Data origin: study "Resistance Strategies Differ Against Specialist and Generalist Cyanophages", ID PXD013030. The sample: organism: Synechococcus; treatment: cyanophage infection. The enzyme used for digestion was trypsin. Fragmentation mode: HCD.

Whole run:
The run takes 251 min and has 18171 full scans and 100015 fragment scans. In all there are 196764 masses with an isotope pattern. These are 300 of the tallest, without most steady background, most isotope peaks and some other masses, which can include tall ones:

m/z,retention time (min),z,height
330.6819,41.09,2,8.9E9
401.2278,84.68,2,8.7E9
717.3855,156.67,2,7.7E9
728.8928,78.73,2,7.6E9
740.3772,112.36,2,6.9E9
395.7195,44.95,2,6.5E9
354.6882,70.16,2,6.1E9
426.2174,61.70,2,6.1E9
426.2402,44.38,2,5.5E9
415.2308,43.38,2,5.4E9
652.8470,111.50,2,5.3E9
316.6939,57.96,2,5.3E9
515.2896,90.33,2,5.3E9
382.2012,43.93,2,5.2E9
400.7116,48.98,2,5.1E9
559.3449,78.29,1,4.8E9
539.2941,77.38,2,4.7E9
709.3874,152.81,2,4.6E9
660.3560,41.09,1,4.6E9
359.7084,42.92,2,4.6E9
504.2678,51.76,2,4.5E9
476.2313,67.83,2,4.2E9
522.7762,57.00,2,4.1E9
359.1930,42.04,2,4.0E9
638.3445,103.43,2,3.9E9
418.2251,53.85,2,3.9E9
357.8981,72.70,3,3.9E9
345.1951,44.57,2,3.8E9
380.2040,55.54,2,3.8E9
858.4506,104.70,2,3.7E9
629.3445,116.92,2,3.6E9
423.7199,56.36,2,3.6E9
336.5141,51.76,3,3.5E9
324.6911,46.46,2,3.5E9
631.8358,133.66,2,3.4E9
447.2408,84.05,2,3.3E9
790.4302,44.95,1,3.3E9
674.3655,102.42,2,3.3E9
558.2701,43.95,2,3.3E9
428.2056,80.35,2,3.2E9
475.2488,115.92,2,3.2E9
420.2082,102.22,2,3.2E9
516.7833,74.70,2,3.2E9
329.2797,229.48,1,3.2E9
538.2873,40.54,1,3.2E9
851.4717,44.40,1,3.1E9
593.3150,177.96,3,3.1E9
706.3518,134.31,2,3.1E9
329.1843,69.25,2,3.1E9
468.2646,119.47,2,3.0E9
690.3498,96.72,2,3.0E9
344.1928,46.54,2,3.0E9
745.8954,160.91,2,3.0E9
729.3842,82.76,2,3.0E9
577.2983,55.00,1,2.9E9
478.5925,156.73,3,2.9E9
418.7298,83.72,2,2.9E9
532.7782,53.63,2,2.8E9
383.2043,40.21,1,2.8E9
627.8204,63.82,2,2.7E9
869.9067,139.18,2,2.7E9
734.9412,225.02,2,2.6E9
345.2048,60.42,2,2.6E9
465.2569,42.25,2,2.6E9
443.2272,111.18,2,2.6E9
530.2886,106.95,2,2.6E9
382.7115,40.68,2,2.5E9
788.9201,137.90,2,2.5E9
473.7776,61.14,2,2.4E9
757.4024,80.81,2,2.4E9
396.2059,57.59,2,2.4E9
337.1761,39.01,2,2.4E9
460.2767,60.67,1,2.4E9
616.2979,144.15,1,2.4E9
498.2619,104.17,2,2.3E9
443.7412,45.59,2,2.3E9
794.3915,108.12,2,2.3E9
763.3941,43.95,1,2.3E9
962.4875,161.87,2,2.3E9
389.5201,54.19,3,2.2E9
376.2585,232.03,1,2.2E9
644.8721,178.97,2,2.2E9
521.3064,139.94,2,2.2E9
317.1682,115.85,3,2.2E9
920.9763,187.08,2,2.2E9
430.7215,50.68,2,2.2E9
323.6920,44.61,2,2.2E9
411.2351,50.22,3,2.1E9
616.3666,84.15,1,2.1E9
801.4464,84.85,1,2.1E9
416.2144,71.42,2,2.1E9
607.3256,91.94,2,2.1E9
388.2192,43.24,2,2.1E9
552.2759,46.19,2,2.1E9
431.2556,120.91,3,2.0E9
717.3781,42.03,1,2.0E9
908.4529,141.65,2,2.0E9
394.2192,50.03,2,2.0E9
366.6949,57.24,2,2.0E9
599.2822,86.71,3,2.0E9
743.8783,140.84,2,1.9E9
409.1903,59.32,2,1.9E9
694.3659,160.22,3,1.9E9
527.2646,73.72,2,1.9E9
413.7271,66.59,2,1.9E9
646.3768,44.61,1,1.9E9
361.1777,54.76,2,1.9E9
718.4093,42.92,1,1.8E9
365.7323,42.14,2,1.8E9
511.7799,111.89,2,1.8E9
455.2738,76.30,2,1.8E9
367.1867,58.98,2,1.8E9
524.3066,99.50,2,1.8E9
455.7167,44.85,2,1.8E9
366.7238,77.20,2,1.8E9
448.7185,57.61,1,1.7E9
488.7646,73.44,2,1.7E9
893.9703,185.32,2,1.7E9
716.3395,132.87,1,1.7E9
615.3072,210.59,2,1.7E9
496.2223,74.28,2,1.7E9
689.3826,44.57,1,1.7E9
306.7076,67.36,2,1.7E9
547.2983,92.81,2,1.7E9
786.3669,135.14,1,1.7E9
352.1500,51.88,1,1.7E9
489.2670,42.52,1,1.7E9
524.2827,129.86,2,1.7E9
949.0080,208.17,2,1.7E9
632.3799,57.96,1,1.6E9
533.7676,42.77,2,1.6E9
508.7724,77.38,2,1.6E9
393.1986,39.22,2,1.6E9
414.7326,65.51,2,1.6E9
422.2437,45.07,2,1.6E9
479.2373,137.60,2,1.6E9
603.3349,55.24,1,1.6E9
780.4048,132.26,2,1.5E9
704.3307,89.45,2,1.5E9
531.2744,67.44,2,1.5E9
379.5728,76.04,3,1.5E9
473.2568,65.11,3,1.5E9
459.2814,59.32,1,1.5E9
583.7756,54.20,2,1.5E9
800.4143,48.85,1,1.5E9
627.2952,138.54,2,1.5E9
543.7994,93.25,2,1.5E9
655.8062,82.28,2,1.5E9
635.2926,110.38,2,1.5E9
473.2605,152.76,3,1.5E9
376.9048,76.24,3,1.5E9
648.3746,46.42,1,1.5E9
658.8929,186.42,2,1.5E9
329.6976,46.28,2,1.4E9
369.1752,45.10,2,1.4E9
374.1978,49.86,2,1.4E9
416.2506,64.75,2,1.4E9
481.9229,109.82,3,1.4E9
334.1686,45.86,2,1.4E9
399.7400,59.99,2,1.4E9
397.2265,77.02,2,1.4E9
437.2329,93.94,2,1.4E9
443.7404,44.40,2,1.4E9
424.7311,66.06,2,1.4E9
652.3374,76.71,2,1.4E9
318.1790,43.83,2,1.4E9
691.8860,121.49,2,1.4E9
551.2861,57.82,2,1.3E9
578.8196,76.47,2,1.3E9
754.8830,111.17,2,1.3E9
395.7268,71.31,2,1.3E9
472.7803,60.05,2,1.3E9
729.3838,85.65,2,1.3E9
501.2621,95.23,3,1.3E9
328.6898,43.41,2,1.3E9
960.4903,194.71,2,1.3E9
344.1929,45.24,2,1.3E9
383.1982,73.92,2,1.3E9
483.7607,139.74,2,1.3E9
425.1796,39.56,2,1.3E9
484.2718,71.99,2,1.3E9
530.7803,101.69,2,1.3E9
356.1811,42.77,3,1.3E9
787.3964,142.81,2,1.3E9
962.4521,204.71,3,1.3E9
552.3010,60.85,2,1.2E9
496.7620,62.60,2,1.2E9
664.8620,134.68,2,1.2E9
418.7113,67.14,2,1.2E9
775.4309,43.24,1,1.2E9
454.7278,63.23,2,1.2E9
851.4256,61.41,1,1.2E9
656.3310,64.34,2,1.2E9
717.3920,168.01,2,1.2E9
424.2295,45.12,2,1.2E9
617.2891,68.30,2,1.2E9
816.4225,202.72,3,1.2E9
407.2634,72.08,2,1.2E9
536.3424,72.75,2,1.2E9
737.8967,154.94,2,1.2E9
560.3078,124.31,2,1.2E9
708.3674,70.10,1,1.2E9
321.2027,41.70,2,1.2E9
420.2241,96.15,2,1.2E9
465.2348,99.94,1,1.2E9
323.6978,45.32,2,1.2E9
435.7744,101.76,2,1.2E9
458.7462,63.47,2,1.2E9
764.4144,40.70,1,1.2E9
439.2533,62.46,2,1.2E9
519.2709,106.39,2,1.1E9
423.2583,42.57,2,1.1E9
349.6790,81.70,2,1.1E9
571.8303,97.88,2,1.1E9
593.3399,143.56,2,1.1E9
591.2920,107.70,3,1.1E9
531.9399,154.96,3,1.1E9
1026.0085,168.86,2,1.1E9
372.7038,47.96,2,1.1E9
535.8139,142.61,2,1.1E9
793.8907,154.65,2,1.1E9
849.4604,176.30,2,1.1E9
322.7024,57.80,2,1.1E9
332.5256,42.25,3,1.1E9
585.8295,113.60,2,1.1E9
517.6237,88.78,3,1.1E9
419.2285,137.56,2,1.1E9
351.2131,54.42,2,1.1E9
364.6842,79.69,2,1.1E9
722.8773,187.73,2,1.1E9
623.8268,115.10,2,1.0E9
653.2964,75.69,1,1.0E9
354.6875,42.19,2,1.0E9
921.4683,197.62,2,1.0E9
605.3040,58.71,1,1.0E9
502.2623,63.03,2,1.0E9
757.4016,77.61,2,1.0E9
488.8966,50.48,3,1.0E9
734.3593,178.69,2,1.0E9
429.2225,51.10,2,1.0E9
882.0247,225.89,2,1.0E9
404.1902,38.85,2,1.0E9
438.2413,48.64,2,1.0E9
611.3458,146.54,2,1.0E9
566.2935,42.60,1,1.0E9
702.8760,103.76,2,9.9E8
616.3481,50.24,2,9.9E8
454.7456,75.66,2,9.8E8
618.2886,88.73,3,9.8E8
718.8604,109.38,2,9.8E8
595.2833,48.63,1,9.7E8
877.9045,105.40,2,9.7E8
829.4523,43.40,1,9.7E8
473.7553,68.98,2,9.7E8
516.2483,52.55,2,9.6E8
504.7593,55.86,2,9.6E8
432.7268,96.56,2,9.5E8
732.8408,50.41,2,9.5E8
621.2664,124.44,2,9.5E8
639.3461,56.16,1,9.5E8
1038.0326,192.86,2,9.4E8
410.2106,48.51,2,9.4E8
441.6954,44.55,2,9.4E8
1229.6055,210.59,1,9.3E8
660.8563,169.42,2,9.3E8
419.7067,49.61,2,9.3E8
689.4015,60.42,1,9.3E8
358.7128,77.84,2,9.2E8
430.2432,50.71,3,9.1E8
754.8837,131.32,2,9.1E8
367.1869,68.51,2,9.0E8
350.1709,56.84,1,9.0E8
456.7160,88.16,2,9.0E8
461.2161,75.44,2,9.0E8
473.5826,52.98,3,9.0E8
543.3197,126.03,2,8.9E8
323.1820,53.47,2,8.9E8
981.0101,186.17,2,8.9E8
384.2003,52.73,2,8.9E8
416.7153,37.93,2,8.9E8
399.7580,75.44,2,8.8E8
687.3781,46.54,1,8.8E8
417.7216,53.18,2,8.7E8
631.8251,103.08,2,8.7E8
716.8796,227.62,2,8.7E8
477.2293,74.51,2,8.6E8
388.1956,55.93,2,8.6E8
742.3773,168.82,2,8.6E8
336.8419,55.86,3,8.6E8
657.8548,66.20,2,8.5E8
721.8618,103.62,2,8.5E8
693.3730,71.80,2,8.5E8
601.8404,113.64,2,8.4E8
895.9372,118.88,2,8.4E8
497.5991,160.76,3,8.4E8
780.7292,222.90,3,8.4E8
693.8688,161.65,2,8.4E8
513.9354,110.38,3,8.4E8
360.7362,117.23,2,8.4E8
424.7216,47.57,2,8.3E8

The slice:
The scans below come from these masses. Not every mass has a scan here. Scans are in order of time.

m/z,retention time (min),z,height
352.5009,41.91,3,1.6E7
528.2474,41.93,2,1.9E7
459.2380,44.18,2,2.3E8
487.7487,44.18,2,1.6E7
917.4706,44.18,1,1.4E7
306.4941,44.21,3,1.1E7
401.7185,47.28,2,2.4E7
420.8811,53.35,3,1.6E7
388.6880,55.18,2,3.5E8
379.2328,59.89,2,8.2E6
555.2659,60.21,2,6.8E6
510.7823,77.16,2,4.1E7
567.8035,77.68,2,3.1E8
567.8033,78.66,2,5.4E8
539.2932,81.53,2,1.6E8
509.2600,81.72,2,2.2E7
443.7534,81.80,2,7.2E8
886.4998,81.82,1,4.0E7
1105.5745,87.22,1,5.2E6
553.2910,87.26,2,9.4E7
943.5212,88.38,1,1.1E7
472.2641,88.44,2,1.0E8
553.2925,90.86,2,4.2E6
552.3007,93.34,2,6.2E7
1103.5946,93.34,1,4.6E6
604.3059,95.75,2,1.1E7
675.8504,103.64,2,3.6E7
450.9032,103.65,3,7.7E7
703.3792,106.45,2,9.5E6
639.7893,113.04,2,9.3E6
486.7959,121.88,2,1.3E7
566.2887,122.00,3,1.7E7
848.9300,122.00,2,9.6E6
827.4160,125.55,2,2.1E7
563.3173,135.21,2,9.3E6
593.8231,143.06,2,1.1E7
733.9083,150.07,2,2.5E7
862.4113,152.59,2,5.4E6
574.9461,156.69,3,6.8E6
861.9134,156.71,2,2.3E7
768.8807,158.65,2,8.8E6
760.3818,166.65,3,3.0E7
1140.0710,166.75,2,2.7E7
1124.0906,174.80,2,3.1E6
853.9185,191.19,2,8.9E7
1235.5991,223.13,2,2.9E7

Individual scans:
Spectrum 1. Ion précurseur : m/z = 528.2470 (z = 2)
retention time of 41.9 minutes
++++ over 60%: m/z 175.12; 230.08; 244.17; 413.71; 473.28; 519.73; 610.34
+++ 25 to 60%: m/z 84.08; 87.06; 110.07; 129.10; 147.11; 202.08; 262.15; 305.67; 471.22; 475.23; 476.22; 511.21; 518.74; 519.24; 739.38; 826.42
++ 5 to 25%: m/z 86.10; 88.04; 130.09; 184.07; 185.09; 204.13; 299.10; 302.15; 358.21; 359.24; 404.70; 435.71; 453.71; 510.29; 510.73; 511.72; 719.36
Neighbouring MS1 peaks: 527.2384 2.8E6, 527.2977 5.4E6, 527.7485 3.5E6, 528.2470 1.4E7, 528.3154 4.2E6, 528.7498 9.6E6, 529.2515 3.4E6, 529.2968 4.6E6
Fragment assignments: 175.12 y1, 359.24 y3, 473.28 y4, 610.34 y5, 305.67 y5(2+), 739.38 y6, 826.42 y7, 413.71 y7(2+), 471.22 y8(2+), 230.08 b2, 404.70 y7-H2O(2+), 299.10 b3-H2O, 87.06 a1, 202.08 a2, 519.24 prec-H2O(2+), 519.73 prec-NH3(2+), 86.10 imm(L/I), 88.04 imm(D), 110.07 imm(H)
Best hit: NDSEHNAIR
Confidence in the match: 0.99

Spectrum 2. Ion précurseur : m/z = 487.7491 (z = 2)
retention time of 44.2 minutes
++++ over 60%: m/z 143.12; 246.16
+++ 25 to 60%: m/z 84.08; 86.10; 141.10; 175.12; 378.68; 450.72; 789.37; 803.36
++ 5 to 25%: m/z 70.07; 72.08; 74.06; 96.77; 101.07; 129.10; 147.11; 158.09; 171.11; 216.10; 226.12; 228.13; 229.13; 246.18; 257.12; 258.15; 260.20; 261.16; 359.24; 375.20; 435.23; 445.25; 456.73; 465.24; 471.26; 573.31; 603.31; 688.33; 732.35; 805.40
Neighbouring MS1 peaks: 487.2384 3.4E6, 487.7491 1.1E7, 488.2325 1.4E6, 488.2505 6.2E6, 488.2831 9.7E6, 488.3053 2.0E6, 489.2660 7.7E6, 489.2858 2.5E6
Fragment assignments: 175.12 y1, 246.16 y2, 359.24 y3, 603.31 y5, 732.35 y6, 789.37 y7, 158.09 y1-NH3, 229.13 y2-NH3, 226.12 b2-NH3, 84.08 imm(K-NH3), 86.10 imm(L/I)
Best hit: (cam)-KGEEDLAR
Confidence in the match: 0.85

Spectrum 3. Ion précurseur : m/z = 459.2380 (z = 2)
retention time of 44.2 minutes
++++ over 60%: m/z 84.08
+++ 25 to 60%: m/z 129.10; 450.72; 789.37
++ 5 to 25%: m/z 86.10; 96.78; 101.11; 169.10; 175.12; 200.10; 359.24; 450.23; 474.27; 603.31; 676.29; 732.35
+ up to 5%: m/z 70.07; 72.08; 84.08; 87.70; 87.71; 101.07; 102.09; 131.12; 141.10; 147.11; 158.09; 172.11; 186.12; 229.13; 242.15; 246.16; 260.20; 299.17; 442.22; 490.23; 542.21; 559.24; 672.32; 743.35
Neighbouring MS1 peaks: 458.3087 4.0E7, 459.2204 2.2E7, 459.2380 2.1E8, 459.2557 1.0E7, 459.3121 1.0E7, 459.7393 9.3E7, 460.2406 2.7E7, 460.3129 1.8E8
Relative to scan 2, the neutral mass is about 57.02 Da lighter. The peaks in common include that scan's y1, y2, y3, y5, y6 and y7.
Fragment assignments: 175.12 y1, 246.16 y2, 359.24 y3, 474.27 y4, 603.31 y5, 732.35 y6, 789.37 y7, 186.12 b2, 559.24 b5, 672.32 b6, 743.35 b7, 158.09 y1-NH3, 229.13 y2-NH3, 169.10 b2-NH3, 542.21 b5-NH3, 101.11 a1, 450.23 prec-H2O(2+), 450.72 prec-NH3(2+), 84.08 imm(K-NH3), 86.10 imm(L/I)
Best hit: KGEEDLAR
Confidence in the match: 0.99

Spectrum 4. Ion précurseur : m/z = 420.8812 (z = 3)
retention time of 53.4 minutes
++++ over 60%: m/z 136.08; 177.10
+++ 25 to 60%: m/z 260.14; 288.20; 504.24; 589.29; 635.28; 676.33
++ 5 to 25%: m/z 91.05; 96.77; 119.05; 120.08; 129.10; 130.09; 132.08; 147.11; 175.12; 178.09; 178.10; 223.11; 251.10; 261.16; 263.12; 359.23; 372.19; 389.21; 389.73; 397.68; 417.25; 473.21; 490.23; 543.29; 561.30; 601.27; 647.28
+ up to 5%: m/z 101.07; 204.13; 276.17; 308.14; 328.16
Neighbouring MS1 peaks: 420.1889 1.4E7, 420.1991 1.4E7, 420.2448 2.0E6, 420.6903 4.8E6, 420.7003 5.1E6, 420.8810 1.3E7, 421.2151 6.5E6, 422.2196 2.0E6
Fragment assignments: 175.12 y1, 288.20 y2, 561.30 y5, 473.21 b4, 601.27 b5, 543.29 y5-H2O, 101.07 imm(Q)
Best hit: SRNDQVGTDLR
Confidence in the match: 0.99

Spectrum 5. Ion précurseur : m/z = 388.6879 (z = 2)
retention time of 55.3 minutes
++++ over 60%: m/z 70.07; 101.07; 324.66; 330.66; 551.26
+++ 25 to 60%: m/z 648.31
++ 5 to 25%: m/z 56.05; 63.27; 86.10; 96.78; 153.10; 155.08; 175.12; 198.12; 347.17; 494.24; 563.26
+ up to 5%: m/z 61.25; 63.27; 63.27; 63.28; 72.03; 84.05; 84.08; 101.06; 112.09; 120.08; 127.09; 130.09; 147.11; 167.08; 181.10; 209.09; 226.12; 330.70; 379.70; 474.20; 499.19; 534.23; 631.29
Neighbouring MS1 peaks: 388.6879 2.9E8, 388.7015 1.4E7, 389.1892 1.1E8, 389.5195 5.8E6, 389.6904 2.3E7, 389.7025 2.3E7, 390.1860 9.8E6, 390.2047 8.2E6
Fragment assignments: none
Best hit: unidentified

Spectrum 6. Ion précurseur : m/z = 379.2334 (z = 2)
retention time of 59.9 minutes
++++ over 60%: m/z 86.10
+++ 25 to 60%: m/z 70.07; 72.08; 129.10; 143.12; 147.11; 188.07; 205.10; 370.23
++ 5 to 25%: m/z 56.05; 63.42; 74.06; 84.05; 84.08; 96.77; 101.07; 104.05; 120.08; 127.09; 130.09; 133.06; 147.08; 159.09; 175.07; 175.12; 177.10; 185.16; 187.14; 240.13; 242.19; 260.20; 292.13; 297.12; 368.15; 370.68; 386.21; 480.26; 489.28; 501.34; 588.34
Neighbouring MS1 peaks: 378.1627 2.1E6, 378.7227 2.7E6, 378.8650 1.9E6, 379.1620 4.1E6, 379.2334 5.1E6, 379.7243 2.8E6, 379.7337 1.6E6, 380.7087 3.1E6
Fragment assignments: 147.11 y1, 260.20 y2, 501.34 y5, 129.10 y1-H2O, 130.09 y1-NH3, 242.19 y2-H2O, 297.12 b4-NH3, 368.15 b5-NH3, 480.26 b6-H2O, 101.07 a1, 370.23 prec-H2O(2+), 84.05 imm(Q-NH3), 84.08 imm(K-NH3), 86.10 imm(L/I)
Best hit: QGAGAILK
Confidence in the match: 0.80

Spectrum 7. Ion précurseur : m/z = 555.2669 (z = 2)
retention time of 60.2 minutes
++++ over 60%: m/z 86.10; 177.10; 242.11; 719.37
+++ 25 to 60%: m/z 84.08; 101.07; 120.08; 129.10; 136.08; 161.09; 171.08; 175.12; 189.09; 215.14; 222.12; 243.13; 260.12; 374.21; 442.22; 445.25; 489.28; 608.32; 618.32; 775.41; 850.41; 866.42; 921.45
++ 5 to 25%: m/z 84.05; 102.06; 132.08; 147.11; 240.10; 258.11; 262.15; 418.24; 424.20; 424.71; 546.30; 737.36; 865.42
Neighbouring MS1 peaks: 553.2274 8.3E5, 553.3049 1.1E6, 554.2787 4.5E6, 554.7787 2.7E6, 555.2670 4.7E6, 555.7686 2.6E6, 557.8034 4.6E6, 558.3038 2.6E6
Fragment assignments: 175.12 y1, 418.24 y4, 489.28 y5, 618.32 y6, 719.37 y7, 850.41 y8, 921.45 y9, 189.09 b2, 260.12 b3, 171.08 b2-H2O, 242.11 b3-H2O, 161.09 a2, 84.05 imm(E-H2O), 102.06 imm(E)
Best hit: TSAMTEAAATR
Confidence in the match: 0.99

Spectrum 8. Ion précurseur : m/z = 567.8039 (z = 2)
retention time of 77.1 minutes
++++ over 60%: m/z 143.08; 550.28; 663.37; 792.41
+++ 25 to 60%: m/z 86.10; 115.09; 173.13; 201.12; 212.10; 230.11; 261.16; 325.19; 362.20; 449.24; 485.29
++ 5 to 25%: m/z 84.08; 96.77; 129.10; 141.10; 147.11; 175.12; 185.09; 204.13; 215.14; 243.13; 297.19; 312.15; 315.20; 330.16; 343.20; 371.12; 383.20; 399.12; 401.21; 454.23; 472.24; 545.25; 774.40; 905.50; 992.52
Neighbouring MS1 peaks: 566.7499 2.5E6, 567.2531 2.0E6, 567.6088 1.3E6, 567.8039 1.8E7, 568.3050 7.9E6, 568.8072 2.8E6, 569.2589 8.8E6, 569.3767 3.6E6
Fragment assignments: none
Best hit: unassigned

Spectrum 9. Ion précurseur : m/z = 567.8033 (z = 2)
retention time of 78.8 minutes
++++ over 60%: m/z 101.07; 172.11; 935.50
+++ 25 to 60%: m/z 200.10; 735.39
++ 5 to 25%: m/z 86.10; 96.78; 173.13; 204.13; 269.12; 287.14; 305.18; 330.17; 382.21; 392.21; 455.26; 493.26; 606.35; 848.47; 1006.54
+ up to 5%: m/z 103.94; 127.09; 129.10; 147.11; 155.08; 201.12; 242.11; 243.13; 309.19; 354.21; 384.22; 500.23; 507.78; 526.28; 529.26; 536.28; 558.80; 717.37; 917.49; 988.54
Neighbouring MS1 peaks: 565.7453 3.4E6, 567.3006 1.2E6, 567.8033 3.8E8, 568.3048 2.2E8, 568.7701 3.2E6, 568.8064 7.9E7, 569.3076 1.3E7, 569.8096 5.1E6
Fragment assignments: 147.11 y1, 204.13 y2, 305.18 y3, 392.21 y4, 493.26 y5, 606.35 y6, 735.39 y7, 848.47 y8, 935.50 y9, 1006.54 y10, 200.10 b2, 287.14 b3, 529.26 b5, 129.10 y1-H2O, 717.37 y7-H2O, 917.49 y9-H2O, 988.54 y10-H2O, 269.12 b3-H2O, 382.21 b4-H2O, 101.07 a1, 172.11 a2, 558.80 prec-H2O(2+), 173.13 internal SL-CO, 201.12 internal SL, 243.13 internal LE, 330.17 internal SLE, 86.10 imm(L/I)
Best hit: (cam)-AASLEITSTGK
Confidence in the match: 0.75

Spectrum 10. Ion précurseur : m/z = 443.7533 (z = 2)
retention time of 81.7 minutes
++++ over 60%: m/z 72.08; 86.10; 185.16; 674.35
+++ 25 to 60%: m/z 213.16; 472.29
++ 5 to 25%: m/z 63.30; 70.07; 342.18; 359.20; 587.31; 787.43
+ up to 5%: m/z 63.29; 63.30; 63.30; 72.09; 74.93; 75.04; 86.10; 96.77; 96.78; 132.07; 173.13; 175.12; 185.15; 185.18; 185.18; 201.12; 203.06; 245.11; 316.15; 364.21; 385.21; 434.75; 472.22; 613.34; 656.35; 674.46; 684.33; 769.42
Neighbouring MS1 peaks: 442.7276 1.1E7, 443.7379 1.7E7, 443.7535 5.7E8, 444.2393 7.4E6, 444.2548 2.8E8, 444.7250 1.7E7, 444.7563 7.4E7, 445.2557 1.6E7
Fragment assignments: 175.12 y1, 359.20 y3, 472.29 y4, 587.31 y5, 674.35 y6, 787.43 y7, 213.16 b2, 342.18 y3-NH3, 769.42 y7-H2O, 385.21 y7-H2O(2+), 185.16 a2, 434.75 prec-H2O(2+), 173.13 internal LS-CO, 201.12 internal LS, 203.06 internal SD, 316.15 internal LSD, 70.07 imm(P), 72.08 imm(V), 86.10 imm(L/I)
Best hit: VLSDLPSR
Confidence in the match: 0.99

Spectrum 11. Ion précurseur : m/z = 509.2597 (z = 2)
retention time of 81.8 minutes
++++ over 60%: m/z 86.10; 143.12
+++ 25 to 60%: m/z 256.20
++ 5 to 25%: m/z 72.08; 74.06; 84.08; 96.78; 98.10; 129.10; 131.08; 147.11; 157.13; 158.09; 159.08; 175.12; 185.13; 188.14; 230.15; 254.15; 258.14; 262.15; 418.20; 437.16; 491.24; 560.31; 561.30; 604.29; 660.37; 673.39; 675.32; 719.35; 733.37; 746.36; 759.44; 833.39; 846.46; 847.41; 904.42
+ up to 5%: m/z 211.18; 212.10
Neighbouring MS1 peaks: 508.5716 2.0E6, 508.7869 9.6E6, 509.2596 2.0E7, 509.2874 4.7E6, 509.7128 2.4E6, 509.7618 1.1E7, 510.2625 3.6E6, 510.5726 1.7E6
Fragment assignments: 175.12 y1, 418.20 y3, 604.29 y4, 675.32 y5, 746.36 y6, 833.39 y7, 185.13 b2, 158.09 y1-NH3, 254.15 b3-H2O, 157.13 a2, 86.10 imm(L/I)
Best hit: LASAAWNER
Confidence in the match: 0.99

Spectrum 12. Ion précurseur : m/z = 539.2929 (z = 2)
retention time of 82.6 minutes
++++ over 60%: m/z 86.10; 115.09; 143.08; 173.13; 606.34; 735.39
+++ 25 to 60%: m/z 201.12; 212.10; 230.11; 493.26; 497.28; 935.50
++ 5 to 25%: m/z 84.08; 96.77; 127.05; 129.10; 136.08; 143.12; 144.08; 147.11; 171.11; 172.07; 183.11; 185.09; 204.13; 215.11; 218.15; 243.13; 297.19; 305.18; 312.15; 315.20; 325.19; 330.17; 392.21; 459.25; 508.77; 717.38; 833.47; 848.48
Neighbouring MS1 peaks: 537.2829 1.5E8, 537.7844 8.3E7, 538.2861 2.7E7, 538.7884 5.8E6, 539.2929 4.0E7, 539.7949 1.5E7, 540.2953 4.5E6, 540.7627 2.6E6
Fragment assignments: 147.11 y1, 204.13 y2, 305.18 y3, 392.21 y4, 493.26 y5, 606.34 y6, 735.39 y7, 848.48 y8, 935.50 y9, 143.08 b2, 230.11 b3, 129.10 y1-H2O, 717.38 y7-H2O, 459.25 y9-H2O(2+), 212.10 b3-H2O, 325.19 b4-H2O, 115.09 a2, 173.13 internal SL-CO, 183.11 internal SL-H2O, 201.12 internal SL, 243.13 internal LE, 312.15 internal SLE-H2O, 330.17 internal SLE, 84.08 imm(K-NH3), 86.10 imm(L/I)
Best hit: AASLEITSTGK
Confidence in the match: 0.99

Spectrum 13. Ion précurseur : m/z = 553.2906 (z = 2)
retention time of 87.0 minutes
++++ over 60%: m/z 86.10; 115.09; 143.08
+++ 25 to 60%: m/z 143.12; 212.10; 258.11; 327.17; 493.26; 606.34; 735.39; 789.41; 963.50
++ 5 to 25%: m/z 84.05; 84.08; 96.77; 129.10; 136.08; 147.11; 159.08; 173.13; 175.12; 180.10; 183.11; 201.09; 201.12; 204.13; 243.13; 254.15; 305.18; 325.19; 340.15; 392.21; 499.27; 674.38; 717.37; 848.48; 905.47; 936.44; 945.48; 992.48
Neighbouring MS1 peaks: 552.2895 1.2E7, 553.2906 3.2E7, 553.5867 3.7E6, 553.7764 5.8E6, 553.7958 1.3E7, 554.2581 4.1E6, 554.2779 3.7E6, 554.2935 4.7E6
Relative to scan 12, this peptide measures about 28.00 Da heavier. Recurring here: that scan's y1, y2, y3, y4, y5, y6, y7 and y8. Shifted by that mass: that scan's b3 to 258.11, y9 to 963.50.
Fragment assignments: 147.11 y1, 204.13 y2, 305.18 y3, 392.21 y4, 493.26 y5, 606.34 y6, 735.39 y7, 848.48 y8, 963.50 y9, 143.08 b2, 258.11 b3, 129.10 y1-H2O, 717.37 y7-H2O, 945.48 y9-H2O, 115.09 a2, 159.08 internal TG, 243.13 internal LE, 84.05 imm(E-H2O), 84.08 imm(K-NH3), 86.10 imm(L/I)
Best hit: AAS(fo)LEITSTGK
Confidence in the match: 0.90

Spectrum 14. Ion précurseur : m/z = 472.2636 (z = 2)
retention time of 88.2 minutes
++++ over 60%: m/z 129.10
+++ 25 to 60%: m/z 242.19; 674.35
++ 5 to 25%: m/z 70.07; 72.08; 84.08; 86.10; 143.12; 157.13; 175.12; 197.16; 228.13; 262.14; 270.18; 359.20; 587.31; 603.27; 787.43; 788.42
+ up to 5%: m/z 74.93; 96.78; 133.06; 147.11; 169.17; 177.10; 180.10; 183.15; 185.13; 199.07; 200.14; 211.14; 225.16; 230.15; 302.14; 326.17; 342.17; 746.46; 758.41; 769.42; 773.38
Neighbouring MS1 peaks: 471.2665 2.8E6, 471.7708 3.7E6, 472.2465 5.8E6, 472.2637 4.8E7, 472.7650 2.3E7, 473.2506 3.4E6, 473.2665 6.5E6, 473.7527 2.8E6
Compared with scan 10, this peptide measures about 57.02 Da heavier. The peaks in common include scan 10's y1, y3, y5, y6 and y7. Shifted by that mass: scan 10's b2 to 270.18.
Fragment assignments: 175.12 y1, 359.20 y3, 587.31 y5, 674.35 y6, 787.43 y7, 270.18 b2, 342.17 y3-NH3, 228.13 y4-NH3(2+), 129.10 a1, 242.19 a2, 183.15 internal LP-CO, 211.14 internal LP, 326.17 internal DLP, 70.07 imm(P), 72.08 imm(V), 86.10 imm(L/I)
Best hit: (cam)-VLSDLPSR
Confidence in the match: 0.85

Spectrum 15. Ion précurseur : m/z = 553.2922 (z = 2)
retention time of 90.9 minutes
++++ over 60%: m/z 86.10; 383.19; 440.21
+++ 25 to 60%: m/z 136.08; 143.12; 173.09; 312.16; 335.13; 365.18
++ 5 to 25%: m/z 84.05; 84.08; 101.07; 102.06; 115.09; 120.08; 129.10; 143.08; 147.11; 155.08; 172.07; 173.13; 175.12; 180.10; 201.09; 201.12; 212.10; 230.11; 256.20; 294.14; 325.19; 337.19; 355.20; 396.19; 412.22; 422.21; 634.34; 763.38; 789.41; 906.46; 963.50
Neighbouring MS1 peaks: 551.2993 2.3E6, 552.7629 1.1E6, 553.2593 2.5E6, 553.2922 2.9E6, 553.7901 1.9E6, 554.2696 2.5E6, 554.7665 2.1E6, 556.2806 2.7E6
Fragment assignments: 147.11 y1, 634.34 y6, 763.38 y7, 963.50 y9, 143.08 b2, 230.11 b3, 129.10 y1-H2O, 212.10 b3-H2O, 325.19 b4-H2O, 115.09 a2, 84.05 imm(E-H2O), 84.08 imm(K-NH3), 86.10 imm(L/I), 102.06 imm(E)
Best hit: AASLEITS(fo)TGK
Confidence in the match: 0.35
Close rivals: AASLEITST(fo)GK, probability 0.20; AASLEIT(fo)STGK, probability 0.20
Localization is not certain.

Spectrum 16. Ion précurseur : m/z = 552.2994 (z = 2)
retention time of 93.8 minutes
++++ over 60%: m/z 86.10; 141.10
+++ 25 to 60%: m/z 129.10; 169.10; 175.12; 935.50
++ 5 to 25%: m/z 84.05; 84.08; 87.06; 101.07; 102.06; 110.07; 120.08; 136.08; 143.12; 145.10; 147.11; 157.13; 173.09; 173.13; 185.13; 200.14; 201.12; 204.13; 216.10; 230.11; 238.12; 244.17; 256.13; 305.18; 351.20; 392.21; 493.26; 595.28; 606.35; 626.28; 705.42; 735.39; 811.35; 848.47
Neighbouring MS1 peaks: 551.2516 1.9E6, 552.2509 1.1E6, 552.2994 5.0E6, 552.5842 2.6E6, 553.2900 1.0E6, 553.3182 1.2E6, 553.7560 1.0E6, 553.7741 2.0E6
Relative to scan 12, the neutral mass is about 26.01 Da heavier. Recurring here: that scan's y2, y3, y4, y5, y6, y7, y8 and y9. Shifted by that mass: that scan's b2 to 169.10, b3 to 256.13.
Fragment assignments: 147.11 y1, 204.13 y2, 305.18 y3, 392.21 y4, 493.26 y5, 606.35 y6, 735.39 y7, 848.47 y8, 935.50 y9, 169.10 b2, 256.13 b3, 129.10 y1-H2O, 238.12 b3-H2O, 351.20 b4-H2O, 141.10 a2, 173.13 internal SL-CO, 201.12 internal SL, 84.05 imm(E-H2O), 84.08 imm(K-NH3), 86.10 imm(L/I), 102.06 imm(E)
Best hit: (+26)-AASLEITSTGK
Confidence in the match: 0.85

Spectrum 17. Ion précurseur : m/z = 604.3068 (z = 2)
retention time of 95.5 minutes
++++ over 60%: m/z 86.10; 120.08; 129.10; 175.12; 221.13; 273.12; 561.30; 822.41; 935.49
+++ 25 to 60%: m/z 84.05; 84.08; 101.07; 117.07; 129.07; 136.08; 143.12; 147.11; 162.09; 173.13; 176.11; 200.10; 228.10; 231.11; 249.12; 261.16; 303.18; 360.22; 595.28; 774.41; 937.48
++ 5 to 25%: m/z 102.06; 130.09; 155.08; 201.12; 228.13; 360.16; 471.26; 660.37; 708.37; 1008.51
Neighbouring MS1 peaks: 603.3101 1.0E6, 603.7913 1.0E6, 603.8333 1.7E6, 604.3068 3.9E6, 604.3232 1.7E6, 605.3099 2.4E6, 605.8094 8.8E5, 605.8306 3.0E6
Fragment assignments: 175.12 y1, 303.18 y2, 595.28 y4, 708.37 y5, 822.41 y6, 935.49 y7, 273.12 b2, 117.07 a1, 84.05 imm(E-H2O), 86.10 imm(L/I), 101.07 imm(Q), 102.06 imm(E), 136.08 imm(Y)
Best hit: (cam)-SQLNIYEQR
Confidence in the match: 0.60

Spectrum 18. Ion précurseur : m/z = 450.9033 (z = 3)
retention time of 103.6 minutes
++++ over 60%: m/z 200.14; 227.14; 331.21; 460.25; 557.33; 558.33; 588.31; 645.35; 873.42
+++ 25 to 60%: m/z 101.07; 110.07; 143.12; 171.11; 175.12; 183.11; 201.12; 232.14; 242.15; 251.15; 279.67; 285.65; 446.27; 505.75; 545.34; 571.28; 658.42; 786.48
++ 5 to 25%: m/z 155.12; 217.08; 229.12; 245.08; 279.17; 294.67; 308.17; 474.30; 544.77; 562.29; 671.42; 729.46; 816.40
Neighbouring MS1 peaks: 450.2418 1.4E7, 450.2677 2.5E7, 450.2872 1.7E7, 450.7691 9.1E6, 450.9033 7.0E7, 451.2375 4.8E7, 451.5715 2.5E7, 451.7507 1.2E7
Fragment assignments: 175.12 y1, 232.14 y2, 331.21 y3, 460.25 y4, 588.31 y5, 816.40 y7, 873.42 y8, 505.75 y9(2+), 562.29 y10(2+), 571.28 y5-NH3, 285.65 y5-H2O(2+), 308.17 b6-NH3(2+), 200.14 a2, 201.12 internal EV-CO, 229.12 internal EV, 251.15 internal LH, 101.07 imm(Q), 110.07 imm(H)
Best hit: NLLHGPMQEVGR
Confidence in the match: 0.99
Likely interfering peptide: LGALVTVAR [z=2] - 171.11 b2, 242.15 b3, 446.27 y4, 545.34 y5, 658.42 y6, 729.46 y7, 786.48 y8

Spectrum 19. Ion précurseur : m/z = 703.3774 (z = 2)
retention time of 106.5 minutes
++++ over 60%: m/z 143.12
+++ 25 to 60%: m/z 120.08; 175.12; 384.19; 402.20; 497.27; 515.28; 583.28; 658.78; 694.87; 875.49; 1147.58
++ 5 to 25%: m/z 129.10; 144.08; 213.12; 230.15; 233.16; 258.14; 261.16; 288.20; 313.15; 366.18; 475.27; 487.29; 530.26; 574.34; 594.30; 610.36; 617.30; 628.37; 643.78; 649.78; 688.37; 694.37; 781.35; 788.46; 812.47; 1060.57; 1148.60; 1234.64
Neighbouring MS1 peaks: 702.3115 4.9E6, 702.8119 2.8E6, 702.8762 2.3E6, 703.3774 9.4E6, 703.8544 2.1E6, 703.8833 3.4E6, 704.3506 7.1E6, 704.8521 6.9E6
Fragment assignments: none
Best hit: no peptide assigned

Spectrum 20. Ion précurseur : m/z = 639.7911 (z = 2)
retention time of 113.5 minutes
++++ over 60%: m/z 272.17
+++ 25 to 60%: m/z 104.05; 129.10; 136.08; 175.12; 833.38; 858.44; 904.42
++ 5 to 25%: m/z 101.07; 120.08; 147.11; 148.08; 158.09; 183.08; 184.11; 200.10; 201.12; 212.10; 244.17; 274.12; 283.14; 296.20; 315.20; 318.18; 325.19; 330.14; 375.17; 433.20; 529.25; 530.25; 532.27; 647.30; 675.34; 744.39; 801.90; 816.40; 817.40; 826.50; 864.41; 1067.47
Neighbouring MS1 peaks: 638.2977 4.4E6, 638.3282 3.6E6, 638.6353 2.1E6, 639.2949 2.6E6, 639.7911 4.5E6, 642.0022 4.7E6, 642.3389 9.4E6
Fragment assignments: 147.11 y1, 318.18 y3, 433.20 y4, 532.27 y5, 647.30 y6, 833.38 y7, 904.42 y8, 1067.47 y9, 212.10 b2, 375.17 b3, 129.10 y1-H2O, 184.11 a2, 136.08 imm(Y)
Best hit: (cam)-GPYAWDVDGNK
Confidence in the match: 0.65

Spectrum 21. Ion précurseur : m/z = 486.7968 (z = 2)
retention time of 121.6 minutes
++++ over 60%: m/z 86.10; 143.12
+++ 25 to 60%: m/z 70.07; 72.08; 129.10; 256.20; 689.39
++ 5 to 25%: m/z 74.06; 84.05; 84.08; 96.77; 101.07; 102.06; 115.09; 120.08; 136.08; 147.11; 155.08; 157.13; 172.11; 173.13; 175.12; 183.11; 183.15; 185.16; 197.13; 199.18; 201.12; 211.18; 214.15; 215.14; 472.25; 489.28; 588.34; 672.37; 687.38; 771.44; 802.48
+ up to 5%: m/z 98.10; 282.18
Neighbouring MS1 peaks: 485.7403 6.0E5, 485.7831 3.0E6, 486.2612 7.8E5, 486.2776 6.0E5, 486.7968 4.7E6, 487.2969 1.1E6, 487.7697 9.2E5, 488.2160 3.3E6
Fragment assignments: 175.12 y1, 489.28 y4, 588.34 y5, 689.39 y6, 802.48 y7, 472.25 y4-NH3, 672.37 y6-NH3, 143.12 a1, 256.20 a2, 173.13 internal TV-CO, 183.11 internal TV-H2O, 197.13 internal LT-H2O, 201.12 internal TV, 215.14 internal LT, 72.08 imm(V), 74.06 imm(T), 86.10 imm(L/I)
Best hit: (cam)-LLTVNLSR
Confidence in the match: 0.85

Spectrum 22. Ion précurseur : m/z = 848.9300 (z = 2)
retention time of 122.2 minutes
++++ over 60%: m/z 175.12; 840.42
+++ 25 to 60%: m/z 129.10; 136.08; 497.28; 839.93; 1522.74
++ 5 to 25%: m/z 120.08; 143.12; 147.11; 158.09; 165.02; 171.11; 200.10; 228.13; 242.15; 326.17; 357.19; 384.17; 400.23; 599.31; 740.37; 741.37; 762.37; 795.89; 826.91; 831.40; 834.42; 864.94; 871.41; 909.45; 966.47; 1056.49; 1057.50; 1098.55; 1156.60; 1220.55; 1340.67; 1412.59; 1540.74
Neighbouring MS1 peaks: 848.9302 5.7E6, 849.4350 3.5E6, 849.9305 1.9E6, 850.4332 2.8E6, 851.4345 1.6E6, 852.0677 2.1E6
Fragment assignments: 175.12 y1, 1098.55 y10, 1340.67 y12, 1540.74 y14, 357.19 b3, 599.31 b5, 1522.74 b14, 158.09 y1-NH3, 762.37 y14-NH3(2+), 839.93 prec-H2O(2+), 840.42 prec-NH3(2+), 136.08 imm(Y)
Best hit: RAELETSISSGYLDR
Confidence in the match: 0.90

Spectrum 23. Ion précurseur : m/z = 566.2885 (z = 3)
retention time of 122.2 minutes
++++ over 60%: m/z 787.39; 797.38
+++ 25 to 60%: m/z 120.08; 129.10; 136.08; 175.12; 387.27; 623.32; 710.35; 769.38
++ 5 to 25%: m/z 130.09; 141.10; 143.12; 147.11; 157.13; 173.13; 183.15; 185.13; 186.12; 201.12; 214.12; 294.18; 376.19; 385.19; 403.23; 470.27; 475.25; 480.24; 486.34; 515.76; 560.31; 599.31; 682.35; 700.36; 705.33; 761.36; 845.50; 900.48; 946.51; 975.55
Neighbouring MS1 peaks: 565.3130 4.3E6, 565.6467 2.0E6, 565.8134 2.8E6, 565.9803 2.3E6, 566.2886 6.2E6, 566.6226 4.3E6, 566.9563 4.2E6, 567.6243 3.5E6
Fragment assignments: 175.12 y1, 403.23 y3, 623.32 y5, 710.35 y6, 797.38 y7, 470.27 b4, 599.31 b5, 700.36 b6, 787.39 b7, 900.48 b8, 682.35 b6-H2O, 769.38 b7-H2O, 385.19 b7-H2O(2+), 173.13 internal SI-CO, 201.12 internal SI, 136.08 imm(Y)
Best hit: RAELETSISSGYLDR
Confidence in the match: 0.99

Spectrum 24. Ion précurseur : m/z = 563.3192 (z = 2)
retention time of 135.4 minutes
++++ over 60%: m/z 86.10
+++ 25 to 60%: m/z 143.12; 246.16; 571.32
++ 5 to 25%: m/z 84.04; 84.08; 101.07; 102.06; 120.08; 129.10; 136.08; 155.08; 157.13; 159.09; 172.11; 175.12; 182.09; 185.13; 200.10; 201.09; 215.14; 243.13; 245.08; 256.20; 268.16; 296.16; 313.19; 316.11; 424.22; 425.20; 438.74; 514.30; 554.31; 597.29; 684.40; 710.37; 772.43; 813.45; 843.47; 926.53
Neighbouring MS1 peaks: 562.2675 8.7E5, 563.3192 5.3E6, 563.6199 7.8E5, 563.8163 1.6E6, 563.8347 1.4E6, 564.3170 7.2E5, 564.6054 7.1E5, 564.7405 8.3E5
Fragment assignments: 175.12 y1, 246.16 y2, 571.32 y5, 684.40 y6, 813.45 y7, 926.53 y8, 200.10 b2, 313.19 b3, 182.09 b2-H2O, 296.16 b3-NH3, 424.22 b4-H2O, 425.20 b4-NH3, 101.07 a1, 172.11 a2, 554.31 prec-H2O(2+), 157.13 internal AL-CO, 185.13 internal AL, 215.14 internal LE-CO, 243.13 internal LE, 84.04 imm(E-H2O), 86.10 imm(L/I), 102.06 imm(E)
Best hit: QALEIPLDAR
Confidence in the match: 0.99

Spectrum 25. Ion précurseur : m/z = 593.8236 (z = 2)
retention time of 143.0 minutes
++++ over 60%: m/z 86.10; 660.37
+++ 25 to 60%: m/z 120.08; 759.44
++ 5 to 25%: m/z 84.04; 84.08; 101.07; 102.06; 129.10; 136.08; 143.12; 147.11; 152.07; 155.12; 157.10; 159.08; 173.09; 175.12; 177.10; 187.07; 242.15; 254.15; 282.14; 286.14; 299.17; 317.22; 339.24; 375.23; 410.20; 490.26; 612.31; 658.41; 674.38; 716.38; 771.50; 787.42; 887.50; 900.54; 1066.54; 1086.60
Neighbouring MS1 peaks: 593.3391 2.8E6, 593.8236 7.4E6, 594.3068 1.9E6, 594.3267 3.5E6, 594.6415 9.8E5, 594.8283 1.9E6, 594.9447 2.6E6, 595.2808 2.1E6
Fragment assignments: 175.12 y1, 375.23 y3, 490.26 y4, 660.37 y6, 759.44 y7, 887.50 y8, 187.07 b2, 282.14 b3-H2O, 410.20 b4-H2O, 102.06 a1, 159.08 a2, 242.15 internal LQ, 299.17 internal GLQ, 84.04 imm(E-H2O), 86.10 imm(L/I), 101.07 imm(Q)
Best hit: EGLQVGLDLSR
Confidence in the match: 0.99
Likely interfering peptide: VGEEIEIVGIK [z=2] - 147.11 y1, 157.10 b2, 286.14 b3, 317.22 y3, 658.41 y6, 771.50 y7, 900.54 y8, 1086.60 y10

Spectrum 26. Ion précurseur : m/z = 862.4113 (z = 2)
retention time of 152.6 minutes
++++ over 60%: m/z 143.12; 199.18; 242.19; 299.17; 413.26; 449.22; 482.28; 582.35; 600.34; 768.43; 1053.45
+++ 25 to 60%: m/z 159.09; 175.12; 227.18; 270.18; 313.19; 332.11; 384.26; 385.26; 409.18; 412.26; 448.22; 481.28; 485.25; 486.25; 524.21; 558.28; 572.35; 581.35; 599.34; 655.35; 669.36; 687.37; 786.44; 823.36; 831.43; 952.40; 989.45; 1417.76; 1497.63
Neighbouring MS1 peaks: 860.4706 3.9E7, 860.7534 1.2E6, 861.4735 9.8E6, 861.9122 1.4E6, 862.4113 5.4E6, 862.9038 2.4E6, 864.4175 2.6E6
Fragment assignments: 175.12 y1, 409.18 y3, 524.21 y4, 823.36 y7, 952.40 y8, 1053.45 y9, 1497.63 y13, 227.18 b2, 558.28 b5, 989.45 y9-CH4SO, 199.18 a2, 332.11 internal TDD
Best hit: LLTDDITEDALN(deam)SM(ox)R
Confidence in the match: 0.99

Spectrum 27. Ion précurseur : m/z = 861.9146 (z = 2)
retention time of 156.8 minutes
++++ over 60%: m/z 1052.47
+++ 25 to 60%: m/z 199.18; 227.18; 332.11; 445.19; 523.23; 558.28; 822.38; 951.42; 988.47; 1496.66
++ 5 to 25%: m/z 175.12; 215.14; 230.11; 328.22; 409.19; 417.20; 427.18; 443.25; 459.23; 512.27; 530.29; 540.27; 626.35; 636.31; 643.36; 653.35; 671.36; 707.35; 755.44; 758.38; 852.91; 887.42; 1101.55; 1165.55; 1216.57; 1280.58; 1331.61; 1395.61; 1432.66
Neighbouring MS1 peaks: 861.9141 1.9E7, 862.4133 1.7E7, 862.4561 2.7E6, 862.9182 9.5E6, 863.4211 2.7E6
Relative to scan 26, this peptide measures about 0.99 Da lighter. Shared peaks include scan 26's b2, b5, y1 and y3. Moved by the same mass: that scan's y4 to 523.23, y7 to 822.38, y8 to 951.42, y9 to 1052.47, y13 to 1496.66.
Fragment assignments: 175.12 y1, 409.19 y3, 523.23 y4, 636.31 y5, 707.35 y6, 822.38 y7, 951.42 y8, 1052.47 y9, 1165.55 y10, 1280.58 y11, 1395.61 y12, 1496.66 y13, 227.18 b2, 328.22 b3, 443.25 b4, 558.28 b5, 671.36 b6, 459.23 y4-CH4SO, 758.38 y7-CH4SO, 887.42 y8-CH4SO, 988.47 y9-CH4SO, 1101.55 y10-CH4SO, 1216.57 y11-CH4SO, 1331.61 y12-CH4SO, 1432.66 y13-CH4SO, 540.27 b5-H2O, 653.35 b6-H2O, 199.18 a2, 852.91 prec-H2O(2+), 215.14 internal LT, 332.11 internal TDD, 445.19 internal LTDD
Best hit: LLTDDITEDALNSM(ox)R
Confidence in the match: 0.99

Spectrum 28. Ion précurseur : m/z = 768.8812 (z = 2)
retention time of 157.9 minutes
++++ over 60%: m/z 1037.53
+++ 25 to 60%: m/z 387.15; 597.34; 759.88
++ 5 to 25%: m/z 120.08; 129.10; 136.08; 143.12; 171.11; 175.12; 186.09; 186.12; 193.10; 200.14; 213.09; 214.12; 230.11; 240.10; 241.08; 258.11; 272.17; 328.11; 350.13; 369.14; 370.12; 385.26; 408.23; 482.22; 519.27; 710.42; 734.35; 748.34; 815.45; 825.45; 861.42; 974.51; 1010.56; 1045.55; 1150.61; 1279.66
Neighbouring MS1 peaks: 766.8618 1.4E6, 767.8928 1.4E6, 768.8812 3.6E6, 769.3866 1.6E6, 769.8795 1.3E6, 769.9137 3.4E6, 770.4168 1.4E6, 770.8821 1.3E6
Fragment assignments: 175.12 y1, 272.17 y2, 385.26 y3, 597.34 y5, 710.42 y6, 825.45 y7, 1037.53 y9, 519.27 y9(2+), 1150.61 y10, 1279.66 y11, 258.11 b2, 387.15 b3, 240.10 b2-H2O, 241.08 b2-NH3, 369.14 b3-H2O, 370.12 b3-NH3, 482.22 b4-H2O, 230.11 a2, 759.88 prec-H2O(2+), 213.09 internal PD, 328.11 internal PDD
Best hit: QEELPDDLPDLPR
Confidence in the match: 0.99

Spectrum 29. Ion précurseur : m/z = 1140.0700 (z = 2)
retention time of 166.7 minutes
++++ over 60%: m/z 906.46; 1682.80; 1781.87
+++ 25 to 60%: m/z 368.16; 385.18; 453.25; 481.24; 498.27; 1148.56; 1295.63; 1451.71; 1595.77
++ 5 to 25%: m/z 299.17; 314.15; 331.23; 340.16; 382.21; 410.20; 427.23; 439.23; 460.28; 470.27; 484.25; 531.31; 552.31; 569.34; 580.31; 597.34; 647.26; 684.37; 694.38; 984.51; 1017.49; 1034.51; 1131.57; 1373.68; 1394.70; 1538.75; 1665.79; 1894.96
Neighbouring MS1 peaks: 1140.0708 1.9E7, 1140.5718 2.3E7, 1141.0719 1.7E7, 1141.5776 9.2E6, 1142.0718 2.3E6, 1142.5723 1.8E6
Fragment assignments: 331.23 y3, 460.28 y4, 531.31 y5, 694.38 y6, 906.46 y8, 1034.51 y9, 1148.56 y10, 1295.63 y11, 1394.70 y12, 1451.71 y13, 1538.75 y14, 1595.77 y15, 1682.80 y16, 1781.87 y17, 1894.96 y18, 314.15 b4, 385.18 b5, 498.27 b6, 597.34 b7, 684.37 b8, 984.51 b12, 1373.68 b15, 1017.49 y9-NH3, 368.16 b5-NH3, 481.24 b6-NH3, 580.31 b7-NH3, 470.27 a6, 569.34 a7, 299.17 internal NAI, 340.16 internal NQP, 647.26 internal PDYAEA
Best hit: AGANAIVSGSGVFNQPDYAEAIK
Confidence in the match: 0.99

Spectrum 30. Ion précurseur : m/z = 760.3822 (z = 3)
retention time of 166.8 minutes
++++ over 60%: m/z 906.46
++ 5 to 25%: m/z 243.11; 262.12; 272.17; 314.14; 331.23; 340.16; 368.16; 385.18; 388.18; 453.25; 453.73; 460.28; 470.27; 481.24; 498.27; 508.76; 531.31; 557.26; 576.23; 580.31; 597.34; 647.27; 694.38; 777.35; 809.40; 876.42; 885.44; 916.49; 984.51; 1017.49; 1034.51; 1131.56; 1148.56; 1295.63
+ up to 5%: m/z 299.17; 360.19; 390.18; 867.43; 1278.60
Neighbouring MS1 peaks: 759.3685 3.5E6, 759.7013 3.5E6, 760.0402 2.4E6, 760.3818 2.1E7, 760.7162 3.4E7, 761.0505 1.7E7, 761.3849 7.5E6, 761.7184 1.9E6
The same neutral mass as scan 29, in a different charge state and at about the same time. The peaks in common include scan 29's y3, y4, y5, y6, y8, y9, y10 and y11.
Fragment assignments: 331.23 y3, 460.28 y4, 531.31 y5, 694.38 y6, 809.40 y7, 906.46 y8, 453.73 y8(2+), 1034.51 y9, 1148.56 y10, 1295.63 y11, 314.14 b4, 385.18 b5, 498.27 b6, 597.34 b7, 885.44 b11, 984.51 b12, 1017.49 y9-NH3, 508.76 y9-H2O(2+), 1278.60 y11-NH3, 368.16 b5-NH3, 481.24 b6-NH3, 580.31 b7-NH3, 867.43 b11-H2O, 470.27 a6, 243.11 internal NQ, 262.12 internal FN, 299.17 internal NAI, 340.16 internal NQP, 390.18 internal FNQ, 576.23 internal PDYAE, 647.27 internal PDYAEA
Best hit: AGANAIVSGSGVFNQPDYAEAIK
Confidence in the match: 0.99

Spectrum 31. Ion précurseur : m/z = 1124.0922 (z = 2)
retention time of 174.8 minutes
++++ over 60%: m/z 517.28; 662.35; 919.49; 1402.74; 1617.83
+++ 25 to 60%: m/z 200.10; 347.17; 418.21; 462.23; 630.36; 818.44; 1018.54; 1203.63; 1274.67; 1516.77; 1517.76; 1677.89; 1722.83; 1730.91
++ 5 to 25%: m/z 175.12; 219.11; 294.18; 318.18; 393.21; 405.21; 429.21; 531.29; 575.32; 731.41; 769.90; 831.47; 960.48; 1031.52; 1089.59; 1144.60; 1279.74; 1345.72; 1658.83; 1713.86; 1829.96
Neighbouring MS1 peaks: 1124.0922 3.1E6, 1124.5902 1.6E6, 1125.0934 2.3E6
Fragment assignments: 405.21 y4, 462.23 y5, 575.32 y6, 662.35 y7, 818.44 y9, 919.49 y10, 1018.54 y11, 1089.59 y12, 1203.63 y13, 1274.67 y14, 1345.72 y15, 1402.74 y16, 1516.77 y17, 1617.83 y18, 1730.91 y19, 1829.96 y20, 200.10 b2, 347.17 b3, 418.21 b4, 517.28 b5, 630.36 b6, 731.41 b7, 1713.86 y19-NH3, 219.11 internal FA, 318.18 internal FAV
Best hit: AQFAVLTNGAANAVTGVSLGGSNK
Confidence in the match: 0.99

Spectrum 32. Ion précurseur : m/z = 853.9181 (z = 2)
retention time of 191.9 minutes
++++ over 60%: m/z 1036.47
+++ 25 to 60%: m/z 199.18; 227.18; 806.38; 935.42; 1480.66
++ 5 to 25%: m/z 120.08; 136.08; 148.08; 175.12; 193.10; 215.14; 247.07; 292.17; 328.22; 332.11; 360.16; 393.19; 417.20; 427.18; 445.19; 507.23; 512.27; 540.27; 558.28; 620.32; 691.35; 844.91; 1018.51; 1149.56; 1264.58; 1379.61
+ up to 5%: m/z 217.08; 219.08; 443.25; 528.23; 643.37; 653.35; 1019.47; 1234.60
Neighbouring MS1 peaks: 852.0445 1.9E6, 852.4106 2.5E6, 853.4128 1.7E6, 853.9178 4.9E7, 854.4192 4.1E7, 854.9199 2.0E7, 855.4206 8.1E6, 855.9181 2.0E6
Compared with scan 27, the neutral mass is about 15.99 Da lighter. Recurring here: that scan's b2, b3, b4, b5 and y1. Shifted by that mass: that scan's y3 to 393.19, y4 to 507.23, y5 to 620.32, y6 to 691.35, y7 to 806.38.
Fragment assignments: 175.12 y1, 393.19 y3, 507.23 y4, 620.32 y5, 691.35 y6, 806.38 y7, 935.42 y8, 1036.47 y9, 1149.56 y10, 1264.58 y11, 1379.61 y12, 1480.66 y13, 227.18 b2, 328.22 b3, 443.25 b4, 558.28 b5, 540.27 b5-H2O, 653.35 b6-H2O, 199.18 a2, 844.91 prec-H2O(2+), 215.14 internal LT, 217.08 internal TD, 219.08 internal SM, 332.11 internal TDD, 445.19 internal LTDD
Best hit: LLTDDITEDALNSMR
Confidence in the match: 0.99

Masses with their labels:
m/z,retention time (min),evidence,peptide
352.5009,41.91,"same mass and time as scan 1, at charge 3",NDSEHNAIR
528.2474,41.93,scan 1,NDSEHNAIR
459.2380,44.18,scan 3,KGEEDLAR
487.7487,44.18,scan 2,(cam)-KGEEDLAR
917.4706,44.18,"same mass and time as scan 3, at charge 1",KGEEDLAR
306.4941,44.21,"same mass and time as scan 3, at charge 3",KGEEDLAR
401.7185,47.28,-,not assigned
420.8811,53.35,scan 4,SRNDQVGTDLR
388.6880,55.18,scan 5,not assigned
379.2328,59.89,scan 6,QGAGAILK (uncertain)
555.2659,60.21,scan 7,TSAMTEAAATR
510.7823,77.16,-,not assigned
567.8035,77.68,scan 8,not assigned
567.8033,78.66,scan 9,(cam)-AASLEITSTGK (uncertain)
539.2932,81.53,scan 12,AASLEITSTGK
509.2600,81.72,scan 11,LASAAWNER
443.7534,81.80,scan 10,VLSDLPSR
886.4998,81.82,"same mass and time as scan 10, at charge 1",VLSDLPSR
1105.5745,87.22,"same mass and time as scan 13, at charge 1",AAS(fo)LEITSTGK
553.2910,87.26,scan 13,AAS(fo)LEITSTGK
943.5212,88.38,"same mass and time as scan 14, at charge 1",(cam)-VLSDLPSR
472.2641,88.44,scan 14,(cam)-VLSDLPSR
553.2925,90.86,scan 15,AASLEITS(fo)TGK (only a guess)
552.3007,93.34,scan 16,(+26)-AASLEITSTGK
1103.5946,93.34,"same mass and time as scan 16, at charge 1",(+26)-AASLEITSTGK
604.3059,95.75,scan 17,(cam)-SQLNIYEQR (uncertain)
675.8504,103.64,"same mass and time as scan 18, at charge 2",NLLHGPMQEVGR
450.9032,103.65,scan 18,NLLHGPMQEVGR
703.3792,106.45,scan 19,not assigned
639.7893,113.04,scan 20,(cam)-GPYAWDVDGNK (uncertain)
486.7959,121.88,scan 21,(cam)-LLTVNLSR
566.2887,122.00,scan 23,RAELETSISSGYLDR
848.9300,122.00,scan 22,RAELETSISSGYLDR
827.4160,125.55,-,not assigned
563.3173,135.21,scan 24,QALEIPLDAR
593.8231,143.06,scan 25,EGLQVGLDLSR
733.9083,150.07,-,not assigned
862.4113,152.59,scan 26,LLTDDITEDALN(deam)SM(ox)R
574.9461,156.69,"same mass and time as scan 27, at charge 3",LLTDDITEDALNSM(ox)R
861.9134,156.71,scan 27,LLTDDITEDALNSM(ox)R
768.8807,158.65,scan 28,QEELPDDLPDLPR
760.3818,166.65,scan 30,AGANAIVSGSGVFNQPDYAEAIK
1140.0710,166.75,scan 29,AGANAIVSGSGVFNQPDYAEAIK
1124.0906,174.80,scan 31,AQFAVLTNGAANAVTGVSLGGSNK
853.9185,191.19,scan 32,LLTDDITEDALNSMR
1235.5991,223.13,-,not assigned